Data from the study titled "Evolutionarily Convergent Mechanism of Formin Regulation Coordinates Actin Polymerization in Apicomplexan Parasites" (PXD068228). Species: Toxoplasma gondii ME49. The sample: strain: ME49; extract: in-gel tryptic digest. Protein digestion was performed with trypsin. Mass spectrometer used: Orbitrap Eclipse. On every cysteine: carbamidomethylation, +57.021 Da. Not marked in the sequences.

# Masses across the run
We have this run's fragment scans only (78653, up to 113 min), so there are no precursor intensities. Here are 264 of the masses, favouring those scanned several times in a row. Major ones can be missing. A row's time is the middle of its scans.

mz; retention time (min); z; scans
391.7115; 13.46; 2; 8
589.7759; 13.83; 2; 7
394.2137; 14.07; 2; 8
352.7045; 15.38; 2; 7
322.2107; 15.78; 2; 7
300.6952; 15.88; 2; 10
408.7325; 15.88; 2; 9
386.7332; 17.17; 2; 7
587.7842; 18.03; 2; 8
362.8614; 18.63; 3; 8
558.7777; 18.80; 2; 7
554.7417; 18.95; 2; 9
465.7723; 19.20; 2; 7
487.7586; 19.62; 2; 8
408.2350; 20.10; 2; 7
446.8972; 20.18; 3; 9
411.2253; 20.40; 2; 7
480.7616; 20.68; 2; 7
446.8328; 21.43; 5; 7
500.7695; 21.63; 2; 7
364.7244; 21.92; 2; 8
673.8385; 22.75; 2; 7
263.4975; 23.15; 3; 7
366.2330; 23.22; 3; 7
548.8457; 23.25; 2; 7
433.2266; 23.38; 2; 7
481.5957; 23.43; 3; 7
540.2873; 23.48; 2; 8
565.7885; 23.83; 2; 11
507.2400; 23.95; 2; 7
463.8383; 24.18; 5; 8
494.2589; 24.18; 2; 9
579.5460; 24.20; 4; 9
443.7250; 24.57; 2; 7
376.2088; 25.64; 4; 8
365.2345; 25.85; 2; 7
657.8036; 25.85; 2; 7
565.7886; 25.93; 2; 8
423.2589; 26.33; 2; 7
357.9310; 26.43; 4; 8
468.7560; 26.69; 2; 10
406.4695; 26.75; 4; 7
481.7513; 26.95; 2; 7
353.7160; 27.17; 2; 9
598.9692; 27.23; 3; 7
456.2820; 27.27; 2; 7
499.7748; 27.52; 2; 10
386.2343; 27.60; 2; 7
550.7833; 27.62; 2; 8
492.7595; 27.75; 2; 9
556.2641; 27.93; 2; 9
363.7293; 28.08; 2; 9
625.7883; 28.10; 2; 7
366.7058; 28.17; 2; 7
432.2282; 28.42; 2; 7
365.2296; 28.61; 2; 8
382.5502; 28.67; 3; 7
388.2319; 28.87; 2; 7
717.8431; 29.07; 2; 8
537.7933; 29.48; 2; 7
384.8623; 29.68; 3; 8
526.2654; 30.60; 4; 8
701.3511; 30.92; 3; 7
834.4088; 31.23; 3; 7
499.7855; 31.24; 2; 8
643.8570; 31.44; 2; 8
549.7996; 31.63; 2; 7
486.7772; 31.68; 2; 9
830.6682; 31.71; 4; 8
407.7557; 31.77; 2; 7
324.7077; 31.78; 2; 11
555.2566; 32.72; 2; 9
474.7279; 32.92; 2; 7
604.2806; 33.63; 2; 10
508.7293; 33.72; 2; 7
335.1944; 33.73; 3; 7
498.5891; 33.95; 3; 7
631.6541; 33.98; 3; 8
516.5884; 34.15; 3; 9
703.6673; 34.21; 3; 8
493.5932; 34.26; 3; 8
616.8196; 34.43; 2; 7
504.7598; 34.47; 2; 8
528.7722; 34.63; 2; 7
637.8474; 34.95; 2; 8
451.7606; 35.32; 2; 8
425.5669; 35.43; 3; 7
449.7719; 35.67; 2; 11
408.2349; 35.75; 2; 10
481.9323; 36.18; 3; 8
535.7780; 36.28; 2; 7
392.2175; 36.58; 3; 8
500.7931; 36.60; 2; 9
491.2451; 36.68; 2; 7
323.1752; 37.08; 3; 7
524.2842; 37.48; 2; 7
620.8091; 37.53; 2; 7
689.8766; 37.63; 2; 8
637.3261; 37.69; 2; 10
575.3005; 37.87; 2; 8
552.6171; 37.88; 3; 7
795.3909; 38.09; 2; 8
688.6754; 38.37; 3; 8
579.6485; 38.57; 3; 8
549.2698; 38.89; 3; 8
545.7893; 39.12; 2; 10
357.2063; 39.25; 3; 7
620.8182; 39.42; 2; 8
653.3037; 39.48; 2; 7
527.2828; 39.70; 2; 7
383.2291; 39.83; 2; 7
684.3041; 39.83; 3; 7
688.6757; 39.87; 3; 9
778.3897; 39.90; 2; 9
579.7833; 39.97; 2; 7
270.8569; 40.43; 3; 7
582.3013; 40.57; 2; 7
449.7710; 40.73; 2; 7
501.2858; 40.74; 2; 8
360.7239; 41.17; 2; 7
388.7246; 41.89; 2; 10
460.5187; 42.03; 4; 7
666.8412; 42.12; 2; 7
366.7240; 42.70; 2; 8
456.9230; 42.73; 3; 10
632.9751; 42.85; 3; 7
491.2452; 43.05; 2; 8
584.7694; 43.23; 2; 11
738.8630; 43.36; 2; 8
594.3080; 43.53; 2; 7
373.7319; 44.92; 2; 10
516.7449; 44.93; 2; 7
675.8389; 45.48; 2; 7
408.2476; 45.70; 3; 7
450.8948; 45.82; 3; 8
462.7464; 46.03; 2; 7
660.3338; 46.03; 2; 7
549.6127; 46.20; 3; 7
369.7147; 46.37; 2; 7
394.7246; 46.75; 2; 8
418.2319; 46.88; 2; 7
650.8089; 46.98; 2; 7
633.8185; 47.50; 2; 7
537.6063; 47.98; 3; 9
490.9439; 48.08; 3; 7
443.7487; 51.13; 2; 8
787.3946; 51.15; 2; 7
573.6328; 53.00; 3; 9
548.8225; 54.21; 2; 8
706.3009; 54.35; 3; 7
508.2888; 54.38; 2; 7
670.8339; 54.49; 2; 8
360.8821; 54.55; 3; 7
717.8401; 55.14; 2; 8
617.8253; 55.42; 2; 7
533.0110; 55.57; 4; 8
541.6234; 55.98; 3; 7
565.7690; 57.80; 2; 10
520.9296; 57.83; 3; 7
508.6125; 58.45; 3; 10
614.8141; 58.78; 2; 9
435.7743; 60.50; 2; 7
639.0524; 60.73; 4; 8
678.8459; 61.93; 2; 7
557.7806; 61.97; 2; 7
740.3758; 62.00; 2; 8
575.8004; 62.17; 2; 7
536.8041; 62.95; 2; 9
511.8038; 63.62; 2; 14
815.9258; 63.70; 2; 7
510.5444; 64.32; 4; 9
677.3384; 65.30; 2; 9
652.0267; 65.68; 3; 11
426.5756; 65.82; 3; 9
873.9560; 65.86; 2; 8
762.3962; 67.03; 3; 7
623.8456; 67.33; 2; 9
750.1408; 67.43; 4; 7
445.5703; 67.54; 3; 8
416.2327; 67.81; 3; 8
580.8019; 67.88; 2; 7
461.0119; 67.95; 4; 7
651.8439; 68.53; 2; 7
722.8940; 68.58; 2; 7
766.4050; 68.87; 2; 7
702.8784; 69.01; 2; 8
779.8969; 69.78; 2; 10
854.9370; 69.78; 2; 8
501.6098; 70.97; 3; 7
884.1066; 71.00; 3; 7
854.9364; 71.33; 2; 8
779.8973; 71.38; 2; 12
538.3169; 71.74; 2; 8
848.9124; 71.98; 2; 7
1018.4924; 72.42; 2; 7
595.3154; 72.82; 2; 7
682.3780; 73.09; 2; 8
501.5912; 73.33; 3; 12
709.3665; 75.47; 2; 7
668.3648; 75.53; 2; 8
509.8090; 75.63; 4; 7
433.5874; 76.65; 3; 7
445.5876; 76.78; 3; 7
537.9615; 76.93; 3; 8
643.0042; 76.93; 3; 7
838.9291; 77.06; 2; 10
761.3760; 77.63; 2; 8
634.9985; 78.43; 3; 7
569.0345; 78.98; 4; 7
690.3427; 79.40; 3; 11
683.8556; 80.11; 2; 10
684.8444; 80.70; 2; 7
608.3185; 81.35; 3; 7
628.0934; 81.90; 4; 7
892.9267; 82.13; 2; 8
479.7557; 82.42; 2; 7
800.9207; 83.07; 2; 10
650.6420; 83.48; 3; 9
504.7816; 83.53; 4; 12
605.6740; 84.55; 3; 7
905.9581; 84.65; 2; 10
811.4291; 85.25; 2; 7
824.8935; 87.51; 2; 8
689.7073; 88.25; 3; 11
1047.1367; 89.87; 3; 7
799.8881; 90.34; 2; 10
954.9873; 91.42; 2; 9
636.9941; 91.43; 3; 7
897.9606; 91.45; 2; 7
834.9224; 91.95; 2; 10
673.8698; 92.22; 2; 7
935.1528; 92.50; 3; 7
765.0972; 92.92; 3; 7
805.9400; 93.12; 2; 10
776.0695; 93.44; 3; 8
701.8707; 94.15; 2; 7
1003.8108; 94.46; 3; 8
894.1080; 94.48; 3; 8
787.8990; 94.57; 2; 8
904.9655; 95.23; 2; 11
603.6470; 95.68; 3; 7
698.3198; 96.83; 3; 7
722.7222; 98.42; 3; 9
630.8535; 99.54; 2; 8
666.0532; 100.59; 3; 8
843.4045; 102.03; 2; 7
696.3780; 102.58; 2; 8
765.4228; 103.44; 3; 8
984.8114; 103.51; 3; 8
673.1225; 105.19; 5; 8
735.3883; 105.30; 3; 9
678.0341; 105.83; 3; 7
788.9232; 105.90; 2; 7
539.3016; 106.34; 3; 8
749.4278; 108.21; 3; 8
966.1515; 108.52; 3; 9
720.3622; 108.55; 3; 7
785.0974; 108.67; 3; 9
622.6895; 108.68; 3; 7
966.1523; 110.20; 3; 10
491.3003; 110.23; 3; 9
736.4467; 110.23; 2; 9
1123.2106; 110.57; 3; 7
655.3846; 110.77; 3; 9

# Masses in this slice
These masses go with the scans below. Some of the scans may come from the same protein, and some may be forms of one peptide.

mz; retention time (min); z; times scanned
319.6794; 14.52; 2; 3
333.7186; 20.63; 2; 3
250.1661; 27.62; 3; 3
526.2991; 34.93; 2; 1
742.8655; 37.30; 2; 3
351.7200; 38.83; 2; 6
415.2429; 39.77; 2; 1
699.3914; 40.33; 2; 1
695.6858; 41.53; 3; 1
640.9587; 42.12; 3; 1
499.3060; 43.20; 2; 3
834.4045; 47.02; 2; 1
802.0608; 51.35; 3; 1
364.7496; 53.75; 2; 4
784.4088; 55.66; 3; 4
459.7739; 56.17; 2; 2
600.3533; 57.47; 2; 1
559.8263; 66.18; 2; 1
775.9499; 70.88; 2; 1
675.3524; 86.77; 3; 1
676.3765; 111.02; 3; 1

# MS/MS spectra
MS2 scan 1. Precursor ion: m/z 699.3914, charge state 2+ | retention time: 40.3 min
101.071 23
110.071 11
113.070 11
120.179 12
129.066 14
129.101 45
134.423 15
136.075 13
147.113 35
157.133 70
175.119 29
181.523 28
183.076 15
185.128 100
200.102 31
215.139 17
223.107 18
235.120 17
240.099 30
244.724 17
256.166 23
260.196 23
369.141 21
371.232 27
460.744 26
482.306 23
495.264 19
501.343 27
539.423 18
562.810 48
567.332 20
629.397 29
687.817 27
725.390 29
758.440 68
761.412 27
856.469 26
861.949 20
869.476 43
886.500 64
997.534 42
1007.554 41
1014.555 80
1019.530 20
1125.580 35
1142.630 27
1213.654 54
Top hit: ALAQQQEQLQLK 99%
Protein: Uncharacterized protein (TGME49_202220, S8F387)
Annotation: 101.071 immonium Q, 129.101 y1-18, 147.113 y1, 157.133 a2, 185.128 b2, 200.102 int(AQ), 256.166 b3, 260.196 y2, 371.232 y3-17, 501.343 y4, 562.810 y9-18^2, 629.397 y5, 758.440 y6, 869.476 y7-17, 886.500 y7, 997.534 y8-17, 1014.555 y8, 1125.580 y9-17, 1213.654 y10

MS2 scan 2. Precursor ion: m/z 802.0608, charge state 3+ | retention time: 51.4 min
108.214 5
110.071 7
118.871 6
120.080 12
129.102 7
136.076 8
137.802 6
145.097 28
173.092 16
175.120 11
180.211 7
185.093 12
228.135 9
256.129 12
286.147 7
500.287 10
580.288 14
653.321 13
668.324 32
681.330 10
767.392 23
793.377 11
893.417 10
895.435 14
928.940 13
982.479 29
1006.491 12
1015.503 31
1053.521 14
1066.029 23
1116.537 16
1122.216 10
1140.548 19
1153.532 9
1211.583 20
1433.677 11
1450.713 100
Top hit: TATTGVQTGHPAAASASQVSCVFR 99%
Protein: Uncharacterized protein (TGME49_202220, S8F387)
Annotation: 110.071 immonium H, 120.080 immonium F, 145.097 a2, 173.092 b2, 175.120 y1, 228.135 int(VQ), 256.129 b3-18, 668.324 y5, 767.392 y6, 895.435 y7, 928.940 y18-17^2, 982.479 y8, 1006.491 y20-18^2, 1015.503 y20^2, 1053.521 y9, 1066.029 y21^2, 1116.537 y22^2, 1140.548 y10, 1211.583 y11, 1433.677 y14-17, 1450.713 y14

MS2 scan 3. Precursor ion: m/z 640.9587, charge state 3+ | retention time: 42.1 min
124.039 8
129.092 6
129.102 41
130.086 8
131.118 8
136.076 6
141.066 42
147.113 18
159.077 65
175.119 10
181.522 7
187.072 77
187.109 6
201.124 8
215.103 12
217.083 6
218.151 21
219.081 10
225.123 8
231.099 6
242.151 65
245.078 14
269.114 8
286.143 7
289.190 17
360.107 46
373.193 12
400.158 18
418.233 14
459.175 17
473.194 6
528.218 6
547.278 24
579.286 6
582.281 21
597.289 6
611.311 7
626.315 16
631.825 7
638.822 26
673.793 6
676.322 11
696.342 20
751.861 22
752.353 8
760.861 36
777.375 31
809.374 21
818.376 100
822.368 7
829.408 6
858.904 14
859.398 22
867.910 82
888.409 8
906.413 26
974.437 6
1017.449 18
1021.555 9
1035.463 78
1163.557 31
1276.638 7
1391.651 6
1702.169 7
Top hit: GEVDEDLKEETEEEAAK 99%
Protein: G-patch domain-containing protein (TGME49_214820, A0A125YSV9)
Annotation: 129.102 y1-18, 130.086 y1-17, 147.113 y1, 159.077 a2, 187.072 b2, 187.109 int(VD-28), 201.124 y2-17, 215.103 int(VD), 217.083 int(DE-28), 218.151 y2, 231.099 int(ET), 245.078 int(DE), 286.143 b3, 289.190 y3, 360.107 int(DED), 418.233 y4, 459.175 int(VDED), 473.194 int(EVDE), 547.278 y5, 582.281 y10^2, 638.822 y11^2, 676.322 y6, 696.342 y12^2, 751.861 y13-18^2, 752.353 y13-17^2, 760.861 y13^2, 777.375 y7, 809.374 y14-18^2, 818.376 y14^2, 858.904 y15-18^2, 859.398 y15-17^2, 867.910 y15^2, 888.409 y8-18, 906.413 y8, 1017.449 y9-18, 1035.463 y9, 1163.557 y10, 1276.638 y11, 1391.651 y12

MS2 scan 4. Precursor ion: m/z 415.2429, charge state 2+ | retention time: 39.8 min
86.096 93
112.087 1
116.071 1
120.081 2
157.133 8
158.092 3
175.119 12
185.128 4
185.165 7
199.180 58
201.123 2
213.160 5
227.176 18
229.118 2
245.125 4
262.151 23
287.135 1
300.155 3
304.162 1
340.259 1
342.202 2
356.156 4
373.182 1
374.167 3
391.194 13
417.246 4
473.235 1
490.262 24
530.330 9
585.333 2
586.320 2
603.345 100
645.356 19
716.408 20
Top hit: LIEGIER 60%; another sequence or form 40%
Protein: SWIRM domain-containing protein (TGME49_286920, S8FBF5), if the peptide is right
Annotation: 86.096 immonium L/I, 112.087 immonium R-17, 158.092 y1-17, 175.119 y1, 199.180 a2, 227.176 b2, 287.135 y2-17, 300.155 int(IEG), 304.162 y2, 417.246 y3
Probably co-isolated: LILVESR, 2+, precursor 415.26. Ions: 262.151 y2, 340.259 b3, 391.194 y3, 490.262 y4, 603.345 y5

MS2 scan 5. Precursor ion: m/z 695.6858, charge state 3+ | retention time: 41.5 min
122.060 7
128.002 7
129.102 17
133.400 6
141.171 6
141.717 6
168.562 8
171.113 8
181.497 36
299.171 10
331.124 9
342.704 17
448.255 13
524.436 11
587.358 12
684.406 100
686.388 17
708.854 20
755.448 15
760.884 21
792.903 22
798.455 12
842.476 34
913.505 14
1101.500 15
Top hit: EKAEALGASDEAASAPGVAGGVK 90%
Protein: G-patch domain-containing protein (TGME49_214820, A0A125YSV9)
Annotation: 129.102 y1-18, 171.113 int(LG), 331.124 int(GASD), 342.704 y8^2, 448.255 y11-18^2, 587.358 y7, 684.406 y8, 755.448 y9, 842.476 y10, 913.505 y11, 1101.500 b11

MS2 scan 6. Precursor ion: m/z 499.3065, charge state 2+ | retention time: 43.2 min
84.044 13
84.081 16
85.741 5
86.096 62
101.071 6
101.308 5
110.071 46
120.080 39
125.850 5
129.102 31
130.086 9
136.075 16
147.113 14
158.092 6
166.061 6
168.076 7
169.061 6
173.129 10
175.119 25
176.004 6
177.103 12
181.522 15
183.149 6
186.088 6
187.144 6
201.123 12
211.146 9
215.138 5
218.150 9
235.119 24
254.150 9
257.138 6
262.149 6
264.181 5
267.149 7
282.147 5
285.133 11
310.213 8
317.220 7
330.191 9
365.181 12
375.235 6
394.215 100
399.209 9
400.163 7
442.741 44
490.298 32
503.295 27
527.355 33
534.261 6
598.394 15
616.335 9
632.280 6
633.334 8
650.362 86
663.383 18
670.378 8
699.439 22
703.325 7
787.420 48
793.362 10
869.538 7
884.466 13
Top hit: QGITAPLVAK 99%
Protein: G-patch domain-containing protein (TGME49_214820, A0A125YSV9)
Annotation: 84.044 immonium Q-17, 84.081 immonium K-17, 86.096 immonium L/I, 101.071 a1, 129.102 y1-18, 130.086 y1-17, 147.113 y1, 158.092 a2, 168.076 b2-18, 169.061 b2-17, 186.088 b2, 201.123 y2-17, 218.150 y2, 264.181 y5^2, 282.147 b3-17, 310.213 int(PLV), 317.220 y3, 490.298 precursor-18^2, 527.355 y5, 598.394 y6, 663.383 b7-18, 699.439 y7, 869.538 y9

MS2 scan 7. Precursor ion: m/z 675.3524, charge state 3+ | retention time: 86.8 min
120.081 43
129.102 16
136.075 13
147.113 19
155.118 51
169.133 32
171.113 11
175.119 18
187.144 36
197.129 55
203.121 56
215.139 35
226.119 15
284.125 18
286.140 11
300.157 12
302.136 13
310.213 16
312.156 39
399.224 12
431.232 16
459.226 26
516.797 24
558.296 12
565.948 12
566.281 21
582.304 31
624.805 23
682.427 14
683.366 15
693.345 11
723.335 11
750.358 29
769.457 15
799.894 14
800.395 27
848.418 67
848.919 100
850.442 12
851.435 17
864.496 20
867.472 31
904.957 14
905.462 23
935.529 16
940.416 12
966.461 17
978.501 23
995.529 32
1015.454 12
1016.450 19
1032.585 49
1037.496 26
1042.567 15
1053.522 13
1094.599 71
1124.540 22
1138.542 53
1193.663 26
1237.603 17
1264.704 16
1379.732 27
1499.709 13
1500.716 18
Top hit: VMDSVLDAVVQNQDLHLK 90%
Protein: Transmembrane protein (TGME49_285500, S8FBQ7)
Annotation: 129.102 y1-18, 147.113 y1, 203.121 a2, 850.442 y7-17, 867.472 y7, 978.501 y8-17, 995.529 y8, 1094.599 y9, 1193.663 y10, 1264.704 y11, 1379.732 y12

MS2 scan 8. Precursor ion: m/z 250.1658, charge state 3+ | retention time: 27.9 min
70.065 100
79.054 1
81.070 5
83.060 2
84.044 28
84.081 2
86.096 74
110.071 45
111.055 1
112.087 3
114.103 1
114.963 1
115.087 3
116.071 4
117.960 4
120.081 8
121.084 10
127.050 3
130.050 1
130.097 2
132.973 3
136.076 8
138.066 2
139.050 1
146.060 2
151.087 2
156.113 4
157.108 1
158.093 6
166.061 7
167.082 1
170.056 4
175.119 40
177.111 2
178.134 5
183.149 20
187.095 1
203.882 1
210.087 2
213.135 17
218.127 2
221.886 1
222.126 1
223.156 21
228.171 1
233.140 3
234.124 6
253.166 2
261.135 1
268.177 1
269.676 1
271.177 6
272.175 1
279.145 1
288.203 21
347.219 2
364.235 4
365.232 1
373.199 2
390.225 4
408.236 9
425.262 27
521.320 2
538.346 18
Top hit: none found

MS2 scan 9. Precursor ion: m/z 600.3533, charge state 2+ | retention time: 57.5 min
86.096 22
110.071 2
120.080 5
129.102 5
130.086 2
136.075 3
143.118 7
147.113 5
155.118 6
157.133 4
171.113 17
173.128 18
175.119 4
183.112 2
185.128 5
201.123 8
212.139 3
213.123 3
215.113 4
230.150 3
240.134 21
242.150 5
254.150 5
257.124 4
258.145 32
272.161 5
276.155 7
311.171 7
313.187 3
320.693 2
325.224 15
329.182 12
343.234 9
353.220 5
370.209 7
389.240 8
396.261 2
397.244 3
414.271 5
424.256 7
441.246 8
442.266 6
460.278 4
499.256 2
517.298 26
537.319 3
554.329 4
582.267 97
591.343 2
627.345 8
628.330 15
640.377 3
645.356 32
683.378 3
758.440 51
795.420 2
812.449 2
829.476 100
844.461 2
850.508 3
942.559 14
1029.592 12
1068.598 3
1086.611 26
Top hit: VASLALLDAAQK 55%; VSALALLDAAQK 15%; another sequence or form 30%
The peaks leave doubt about the order of one residue pair.
Annotation (top candidate): 86.096 immonium L/I, 129.102 y1-18, 130.086 y1-17, 143.118 a2, 147.113 y1, 157.133 int(LA-28), 171.113 b2, 173.128 int(SL-28), 183.112 int(SL-18), 185.128 int(LA), 201.123 int(SL), 230.150 a3, 240.134 b3-18, 254.150 int(ASL-18), 258.145 b3, 272.161 int(ASL), 329.182 y3-17, 353.220 b4-18, 414.271 a5, 424.256 b5-18, 442.266 b5, 591.343 precursor-18^2, 627.345 y6-18, 628.330 y6-17, 645.356 y6, 758.440 y7, 812.449 y8-17, 829.476 y8, 942.559 y9, 1029.592 y10

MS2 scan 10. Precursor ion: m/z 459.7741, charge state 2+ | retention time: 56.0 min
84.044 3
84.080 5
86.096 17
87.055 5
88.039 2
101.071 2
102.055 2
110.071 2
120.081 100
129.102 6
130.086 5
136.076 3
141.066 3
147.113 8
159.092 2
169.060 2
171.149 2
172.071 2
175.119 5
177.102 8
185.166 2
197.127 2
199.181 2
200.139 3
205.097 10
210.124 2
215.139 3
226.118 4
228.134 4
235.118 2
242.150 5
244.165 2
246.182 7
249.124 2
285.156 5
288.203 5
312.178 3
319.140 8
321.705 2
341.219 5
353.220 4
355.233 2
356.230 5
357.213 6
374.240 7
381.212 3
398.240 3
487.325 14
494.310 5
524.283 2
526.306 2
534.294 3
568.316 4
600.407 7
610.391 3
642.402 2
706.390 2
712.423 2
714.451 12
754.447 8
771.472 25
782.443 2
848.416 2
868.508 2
Top hit: FGNLLQVK 99%
Protein: G-patch domain-containing protein (TGME49_214820, A0A125YSV9)
Annotation: 84.044 immonium Q-17, 84.080 immonium K-17, 86.096 immonium L/I, 87.055 immonium N, 101.071 immonium Q, 120.081 immonium F, 129.102 y1-18, 130.086 y1-17, 147.113 y1, 172.071 int(GN), 177.102 a2, 200.139 int(NL-28), 205.097 b2, 228.134 int(NL), 242.150 int(LQ), 244.165 y4^2, 246.182 y2, 285.156 int(GNL), 319.140 b3, 341.219 int(NLL), 355.233 int(LLQ), 356.230 y3-18, 357.213 y3-17, 374.240 y3, 398.240 int(GNLL), 487.325 y4, 600.407 y5, 714.451 y6, 754.447 y7-17, 771.472 y7

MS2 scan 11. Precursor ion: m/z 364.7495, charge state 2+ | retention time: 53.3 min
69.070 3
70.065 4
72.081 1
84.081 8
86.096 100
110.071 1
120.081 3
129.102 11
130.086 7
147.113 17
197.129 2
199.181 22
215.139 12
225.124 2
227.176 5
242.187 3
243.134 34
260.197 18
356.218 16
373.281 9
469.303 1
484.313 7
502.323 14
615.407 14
Top hit: unknown

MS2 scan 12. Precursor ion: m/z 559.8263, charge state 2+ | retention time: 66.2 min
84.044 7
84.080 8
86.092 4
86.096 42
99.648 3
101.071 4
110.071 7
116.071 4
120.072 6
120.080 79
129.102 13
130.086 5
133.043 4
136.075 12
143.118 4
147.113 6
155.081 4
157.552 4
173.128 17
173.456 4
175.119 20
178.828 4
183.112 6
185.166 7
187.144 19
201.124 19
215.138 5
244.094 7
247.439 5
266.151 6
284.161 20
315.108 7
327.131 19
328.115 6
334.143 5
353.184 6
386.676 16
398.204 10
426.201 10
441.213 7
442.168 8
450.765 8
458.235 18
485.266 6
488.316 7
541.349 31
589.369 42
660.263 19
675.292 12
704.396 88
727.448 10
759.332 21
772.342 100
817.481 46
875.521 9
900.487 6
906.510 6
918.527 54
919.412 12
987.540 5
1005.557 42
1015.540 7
Top hit: LSTLDTSILR 99%
Protein: Uncharacterized protein (TGME49_202220, S8F387)
Annotation: 86.096 immonium L/I, 173.128 a2, 175.119 y1, 183.112 b2-18, 187.144 int(TL-28), 201.124 b2, 215.138 int(TL), 284.161 b3-18, 450.765 y8-18^2, 488.316 y4, 589.369 y5, 704.396 y6, 817.481 y7, 918.527 y8, 987.540 y9-18, 1005.557 y9
Probably co-isolated: FADPDNVFPGCPGER, 3+, precursor 559.92. Ions: 334.143 b3, 458.235 y4, 660.263 b6, 675.292 y6, 759.332 b7, 772.342 y7, 919.412 y8

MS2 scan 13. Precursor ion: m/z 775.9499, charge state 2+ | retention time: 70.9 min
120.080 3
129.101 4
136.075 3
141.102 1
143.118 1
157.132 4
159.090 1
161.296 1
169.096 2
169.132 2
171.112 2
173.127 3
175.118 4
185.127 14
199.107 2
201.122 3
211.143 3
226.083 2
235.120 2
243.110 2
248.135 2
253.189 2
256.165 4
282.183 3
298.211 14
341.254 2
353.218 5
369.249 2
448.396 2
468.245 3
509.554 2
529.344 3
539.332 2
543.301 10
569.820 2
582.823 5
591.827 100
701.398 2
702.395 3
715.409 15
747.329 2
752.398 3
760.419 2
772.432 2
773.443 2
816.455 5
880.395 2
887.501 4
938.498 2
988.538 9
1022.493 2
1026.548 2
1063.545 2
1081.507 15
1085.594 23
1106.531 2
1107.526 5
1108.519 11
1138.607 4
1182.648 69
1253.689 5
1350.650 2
Top hit: IALAPPTATPLAASTR 99%
Protein: Transmembrane protein (TGME49_285500, S8FBQ7)
Annotation: 141.102 int(AP-28), 157.132 a2, 169.096 int(AP), 171.112 int(PT-28), 175.118 y1, 185.127 b2, 199.107 int(PT), 211.143 int(PL), 256.165 int(ALA), 282.183 int(LAP), 298.211 b3, 341.254 a4, 353.218 int(ALAP), 369.249 b4, 468.245 int(PPTAT), 543.301 y11^2, 582.823 y12-18^2, 591.827 y12^2, 715.409 y7, 816.455 y8, 887.501 y9, 988.538 y10, 1085.594 y11, 1182.648 y12, 1253.689 y13

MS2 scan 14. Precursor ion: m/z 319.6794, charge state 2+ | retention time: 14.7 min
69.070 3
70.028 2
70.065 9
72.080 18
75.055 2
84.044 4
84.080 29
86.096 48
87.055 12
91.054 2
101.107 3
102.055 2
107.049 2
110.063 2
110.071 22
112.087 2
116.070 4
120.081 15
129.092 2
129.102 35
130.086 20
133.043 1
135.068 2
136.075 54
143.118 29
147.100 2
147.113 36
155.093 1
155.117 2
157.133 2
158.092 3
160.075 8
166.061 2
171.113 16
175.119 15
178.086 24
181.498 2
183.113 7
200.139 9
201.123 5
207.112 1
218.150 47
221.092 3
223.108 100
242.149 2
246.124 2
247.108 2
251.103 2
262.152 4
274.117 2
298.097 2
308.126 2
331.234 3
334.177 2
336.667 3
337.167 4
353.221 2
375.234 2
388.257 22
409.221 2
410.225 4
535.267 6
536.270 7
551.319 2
Top hit: not identified

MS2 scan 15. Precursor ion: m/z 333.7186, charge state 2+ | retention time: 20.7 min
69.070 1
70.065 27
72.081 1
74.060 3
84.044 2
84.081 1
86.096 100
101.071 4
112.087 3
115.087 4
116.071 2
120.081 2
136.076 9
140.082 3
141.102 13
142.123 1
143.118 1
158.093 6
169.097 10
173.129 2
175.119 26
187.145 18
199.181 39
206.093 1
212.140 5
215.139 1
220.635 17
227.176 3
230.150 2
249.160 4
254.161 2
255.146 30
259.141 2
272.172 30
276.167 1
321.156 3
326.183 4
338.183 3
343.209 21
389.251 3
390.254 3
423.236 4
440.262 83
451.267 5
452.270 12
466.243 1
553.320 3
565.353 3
Top hit: no confident match

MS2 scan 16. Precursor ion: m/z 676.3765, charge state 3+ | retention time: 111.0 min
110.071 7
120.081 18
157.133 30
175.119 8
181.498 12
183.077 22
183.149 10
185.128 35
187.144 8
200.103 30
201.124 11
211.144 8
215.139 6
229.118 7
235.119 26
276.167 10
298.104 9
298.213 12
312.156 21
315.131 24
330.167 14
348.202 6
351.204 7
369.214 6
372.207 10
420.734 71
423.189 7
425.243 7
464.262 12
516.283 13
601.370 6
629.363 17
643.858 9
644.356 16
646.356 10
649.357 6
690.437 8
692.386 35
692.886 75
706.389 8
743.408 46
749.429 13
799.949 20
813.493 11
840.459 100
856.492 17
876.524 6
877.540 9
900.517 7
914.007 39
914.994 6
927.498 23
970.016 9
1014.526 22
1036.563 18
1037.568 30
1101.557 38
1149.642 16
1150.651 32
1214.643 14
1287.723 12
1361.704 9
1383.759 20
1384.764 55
Top hit: AILPLSAFLSSSPPQLETR 99%
Protein: Transmembrane protein (TGME49_285500, S8FBQ7)
Annotation: 120.081 immonium F, 157.133 a2, 175.119 y1, 185.128 b2, 276.167 y2, 298.213 b3, 369.214 int(PLSA), 372.207 y6^2, 420.734 y7^2, 516.283 int(PLSAF), 646.356 y5, 743.408 y6, 813.493 b8, 840.459 y7, 927.498 y8, 1014.526 y9, 1101.557 y10, 1214.643 y11, 1361.704 y12

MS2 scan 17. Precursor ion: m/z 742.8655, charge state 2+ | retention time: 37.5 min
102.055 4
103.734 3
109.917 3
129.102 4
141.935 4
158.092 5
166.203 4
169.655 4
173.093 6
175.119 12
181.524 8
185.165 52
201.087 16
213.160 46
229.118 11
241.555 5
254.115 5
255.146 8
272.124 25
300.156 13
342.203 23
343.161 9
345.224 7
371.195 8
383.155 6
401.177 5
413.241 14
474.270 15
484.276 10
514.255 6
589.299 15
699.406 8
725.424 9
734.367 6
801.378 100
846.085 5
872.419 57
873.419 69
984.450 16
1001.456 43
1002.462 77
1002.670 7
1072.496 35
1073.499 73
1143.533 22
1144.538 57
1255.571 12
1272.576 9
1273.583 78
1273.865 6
Top hit: IVEAAEAPDDEAVR 99%
Protein: G-patch domain-containing protein (TGME49_214820, A0A125YSV9)
Annotation: 102.055 immonium E, 158.092 y1-17, 173.093 int(EA-28), 175.119 y1, 185.165 a2, 201.087 int(EA), 213.160 b2, 229.118 int(VE), 254.115 int(EAA-18), 272.124 int(EAA), 300.156 int(VEA), 342.203 b3, 343.161 int(AAEA), 345.224 y3, 371.195 int(VEAA), 413.241 b4, 474.270 y4, 484.276 b5, 589.299 y5, 801.378 y7, 872.419 y8, 1001.456 y9, 1072.496 y10, 1143.533 y11, 1272.576 y12

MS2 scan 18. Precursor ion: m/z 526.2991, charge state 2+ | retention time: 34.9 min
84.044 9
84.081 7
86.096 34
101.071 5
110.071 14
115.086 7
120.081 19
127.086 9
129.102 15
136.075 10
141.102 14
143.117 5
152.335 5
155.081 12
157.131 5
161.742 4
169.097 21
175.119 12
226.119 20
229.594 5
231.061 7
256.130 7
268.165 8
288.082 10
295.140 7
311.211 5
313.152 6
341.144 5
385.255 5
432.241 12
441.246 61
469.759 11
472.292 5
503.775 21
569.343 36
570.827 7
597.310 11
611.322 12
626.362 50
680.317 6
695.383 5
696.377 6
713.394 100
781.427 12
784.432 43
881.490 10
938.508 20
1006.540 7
Top hit: LGPASGPSPIR 99%
Protein: Uncharacterized protein (TGME49_202220, S8F387)
Annotation: 86.096 immonium L/I, 127.086 int(GP-28), 141.102 int(PA-28), 143.117 a2, 155.081 int(GP), 169.097 int(PA), 175.119 y1, 226.119 int(GPA), 256.130 int(PAS), 268.165 b3, 313.152 int(GPAS), 385.255 y3, 432.241 y9-18^2, 441.246 y9^2, 469.759 y10^2, 472.292 y4, 569.343 y5, 626.362 y6, 695.383 y7-18, 696.377 y7-17, 713.394 y7, 784.432 y8, 881.490 y9, 938.508 y10

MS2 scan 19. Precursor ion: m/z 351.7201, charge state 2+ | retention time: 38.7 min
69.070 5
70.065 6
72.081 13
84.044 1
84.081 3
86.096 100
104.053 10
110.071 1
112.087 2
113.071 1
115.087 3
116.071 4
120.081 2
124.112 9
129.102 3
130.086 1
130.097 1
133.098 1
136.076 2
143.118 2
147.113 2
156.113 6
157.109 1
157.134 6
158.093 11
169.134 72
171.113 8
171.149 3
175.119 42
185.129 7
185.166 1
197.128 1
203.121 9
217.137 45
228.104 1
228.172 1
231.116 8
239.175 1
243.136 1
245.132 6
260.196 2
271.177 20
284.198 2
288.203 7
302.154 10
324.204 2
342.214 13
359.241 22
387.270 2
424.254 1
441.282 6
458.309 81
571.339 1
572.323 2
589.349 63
Top hit: not identified

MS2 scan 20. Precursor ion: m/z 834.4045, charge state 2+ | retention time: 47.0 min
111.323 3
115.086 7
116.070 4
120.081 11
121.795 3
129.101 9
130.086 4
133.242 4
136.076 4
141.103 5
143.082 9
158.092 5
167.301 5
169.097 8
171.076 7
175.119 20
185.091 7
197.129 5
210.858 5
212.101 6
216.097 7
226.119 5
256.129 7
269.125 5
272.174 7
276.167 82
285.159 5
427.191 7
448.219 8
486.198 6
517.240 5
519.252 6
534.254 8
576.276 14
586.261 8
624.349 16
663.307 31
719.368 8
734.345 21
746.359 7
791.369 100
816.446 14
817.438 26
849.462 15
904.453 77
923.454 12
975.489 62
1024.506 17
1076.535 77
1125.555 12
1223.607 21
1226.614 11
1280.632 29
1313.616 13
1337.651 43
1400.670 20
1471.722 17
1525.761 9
Top hit: AASTGGFTALGASGAGDTR 99%
Protein: Transmembrane protein (TGME49_285500, S8FBQ7)
Annotation: 115.086 a2, 120.081 immonium F, 143.082 b2, 158.092 y1-17, 175.119 y1, 212.101 b3-18, 216.097 int(TGG), 276.167 y2, 427.191 b6-18, 448.219 y4, 519.252 y5, 576.276 y6, 663.307 y7, 734.345 y8, 746.359 b9-18, 791.369 y9, 904.453 y10, 975.489 y11, 1076.535 y12, 1223.607 y13, 1280.632 y14, 1337.651 y15

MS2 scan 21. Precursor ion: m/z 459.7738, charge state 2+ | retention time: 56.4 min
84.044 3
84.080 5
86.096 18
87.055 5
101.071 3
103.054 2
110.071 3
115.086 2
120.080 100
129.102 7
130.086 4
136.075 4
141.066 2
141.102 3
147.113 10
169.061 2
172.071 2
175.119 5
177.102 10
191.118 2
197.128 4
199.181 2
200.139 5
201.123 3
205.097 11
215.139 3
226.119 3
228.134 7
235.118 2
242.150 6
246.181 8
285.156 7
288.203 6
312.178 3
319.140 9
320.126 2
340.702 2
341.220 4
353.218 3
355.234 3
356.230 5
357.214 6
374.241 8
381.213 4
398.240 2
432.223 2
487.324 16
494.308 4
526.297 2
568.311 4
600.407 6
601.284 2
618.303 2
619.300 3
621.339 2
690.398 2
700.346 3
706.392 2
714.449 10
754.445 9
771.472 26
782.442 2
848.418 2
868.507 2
The same precursor as scan 10 and at about the same time. The peaks in common include that scan's b3, y1, y2, y3, y4, y5, y6 and y7.
Top hit: FGNLLQVK 99%
Protein: G-patch domain-containing protein (TGME49_214820, A0A125YSV9)
Annotation: 84.044 immonium Q-17, 84.080 immonium K-17, 86.096 immonium L/I, 87.055 immonium N, 101.071 immonium Q, 120.080 immonium F, 129.102 y1-18, 130.086 y1-17, 147.113 y1, 172.071 int(GN), 177.102 a2, 200.139 int(NL-28), 205.097 b2, 228.134 int(NL), 242.150 int(LQ), 246.181 y2, 285.156 int(GNL), 319.140 b3, 341.220 int(NLL), 355.234 int(LLQ), 356.230 y3-18, 357.214 y3-17, 374.241 y3, 398.240 int(GNLL), 432.223 b4, 487.324 y4, 600.407 y5, 714.449 y6, 754.445 y7-17, 771.472 y7

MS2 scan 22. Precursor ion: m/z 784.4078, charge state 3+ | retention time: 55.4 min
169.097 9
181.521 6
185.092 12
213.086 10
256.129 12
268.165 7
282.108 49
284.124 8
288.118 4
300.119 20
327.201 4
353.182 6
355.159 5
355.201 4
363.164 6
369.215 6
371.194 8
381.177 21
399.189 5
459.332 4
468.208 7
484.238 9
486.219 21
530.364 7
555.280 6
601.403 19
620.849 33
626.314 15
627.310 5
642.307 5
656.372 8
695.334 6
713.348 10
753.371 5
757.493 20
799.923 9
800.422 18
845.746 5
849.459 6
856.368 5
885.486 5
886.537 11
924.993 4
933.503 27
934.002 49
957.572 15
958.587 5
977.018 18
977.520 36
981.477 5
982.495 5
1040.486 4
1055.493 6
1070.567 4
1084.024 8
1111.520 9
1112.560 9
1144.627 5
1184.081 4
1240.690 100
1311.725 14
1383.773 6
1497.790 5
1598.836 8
Top hit: ISTNSWGYTTPSEGLRLAIER 60%; another sequence or form 40%
Protein: subtilisin (SUB4, S8F8Y0), if the peptide is right
Annotation: 399.189 b4-17, 484.238 int(PSEGL), 486.219 b5-17, 620.849 y11^2, 924.993 y16^2, 1111.520 b10, 1240.690 y11

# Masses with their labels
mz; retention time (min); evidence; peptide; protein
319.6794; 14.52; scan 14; unknown; -
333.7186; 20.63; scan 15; unknown; -
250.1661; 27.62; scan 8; unknown; -
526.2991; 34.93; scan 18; LGPASGPSPIR; Uncharacterized protein (S8F387)
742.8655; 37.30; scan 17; IVEAAEAPDDEAVR; G-patch domain-containing protein (A0A125YSV9)
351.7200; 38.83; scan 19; unknown; -
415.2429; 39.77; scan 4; LIEGIER (uncertain); SWIRM domain-containing protein (S8FBF5), if the peptide is right
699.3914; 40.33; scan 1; ALAQQQEQLQLK; Uncharacterized protein (S8F387)
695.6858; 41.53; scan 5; EKAEALGASDEAASAPGVAGGVK; G-patch domain-containing protein (A0A125YSV9)
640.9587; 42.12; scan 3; GEVDEDLKEETEEEAAK; G-patch domain-containing protein (A0A125YSV9)
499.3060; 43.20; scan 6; QGITAPLVAK; G-patch domain-containing protein (A0A125YSV9)
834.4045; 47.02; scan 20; AASTGGFTALGASGAGDTR; Transmembrane protein (S8FBQ7)
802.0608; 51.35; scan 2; TATTGVQTGHPAAASASQVSCVFR; Uncharacterized protein (S8F387)
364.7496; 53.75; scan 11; unknown; -
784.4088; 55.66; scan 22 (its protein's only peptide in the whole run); ISTNSWGYTTPSEGLRLAIER (uncertain); SUB4, if the peptide is right (rests on one peptide)
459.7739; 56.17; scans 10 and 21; FGNLLQVK; G-patch domain-containing protein (A0A125YSV9)
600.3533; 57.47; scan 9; VASLALLDAAQK (uncertain); -
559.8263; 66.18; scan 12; LSTLDTSILR; Uncharacterized protein (S8F387)
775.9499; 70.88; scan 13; IALAPPTATPLAASTR; Transmembrane protein (S8FBQ7)
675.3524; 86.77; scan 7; VMDSVLDAVVQNQDLHLK; Transmembrane protein (S8FBQ7)
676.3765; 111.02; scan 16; AILPLSAFLSSSPPQLETR; Transmembrane protein (S8FBQ7)

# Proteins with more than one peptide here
- Scans 1, 2, 12 and 18: 4 peptides of Uncharacterized protein (TGME49_202220, S8F387). These scans cover residues 33-42, 333-344, 508-518 and 962-985 of its 1148 residues.
- Scans 3, 5, 6, 10, 17 and 21: 5 peptides of G-patch domain-containing protein (TGME49_214820, A0A125YSV9). These scans cover residues 145-167, 320-329 and 372-410 of its 466 residues.
- Scans 7, 13, 16 and 20: 4 peptides of Transmembrane protein (TGME49_285500, S8FBQ7). These scans cover residues 16-33, 243-261, 343-361 and 1472-1487 of its 1899 residues.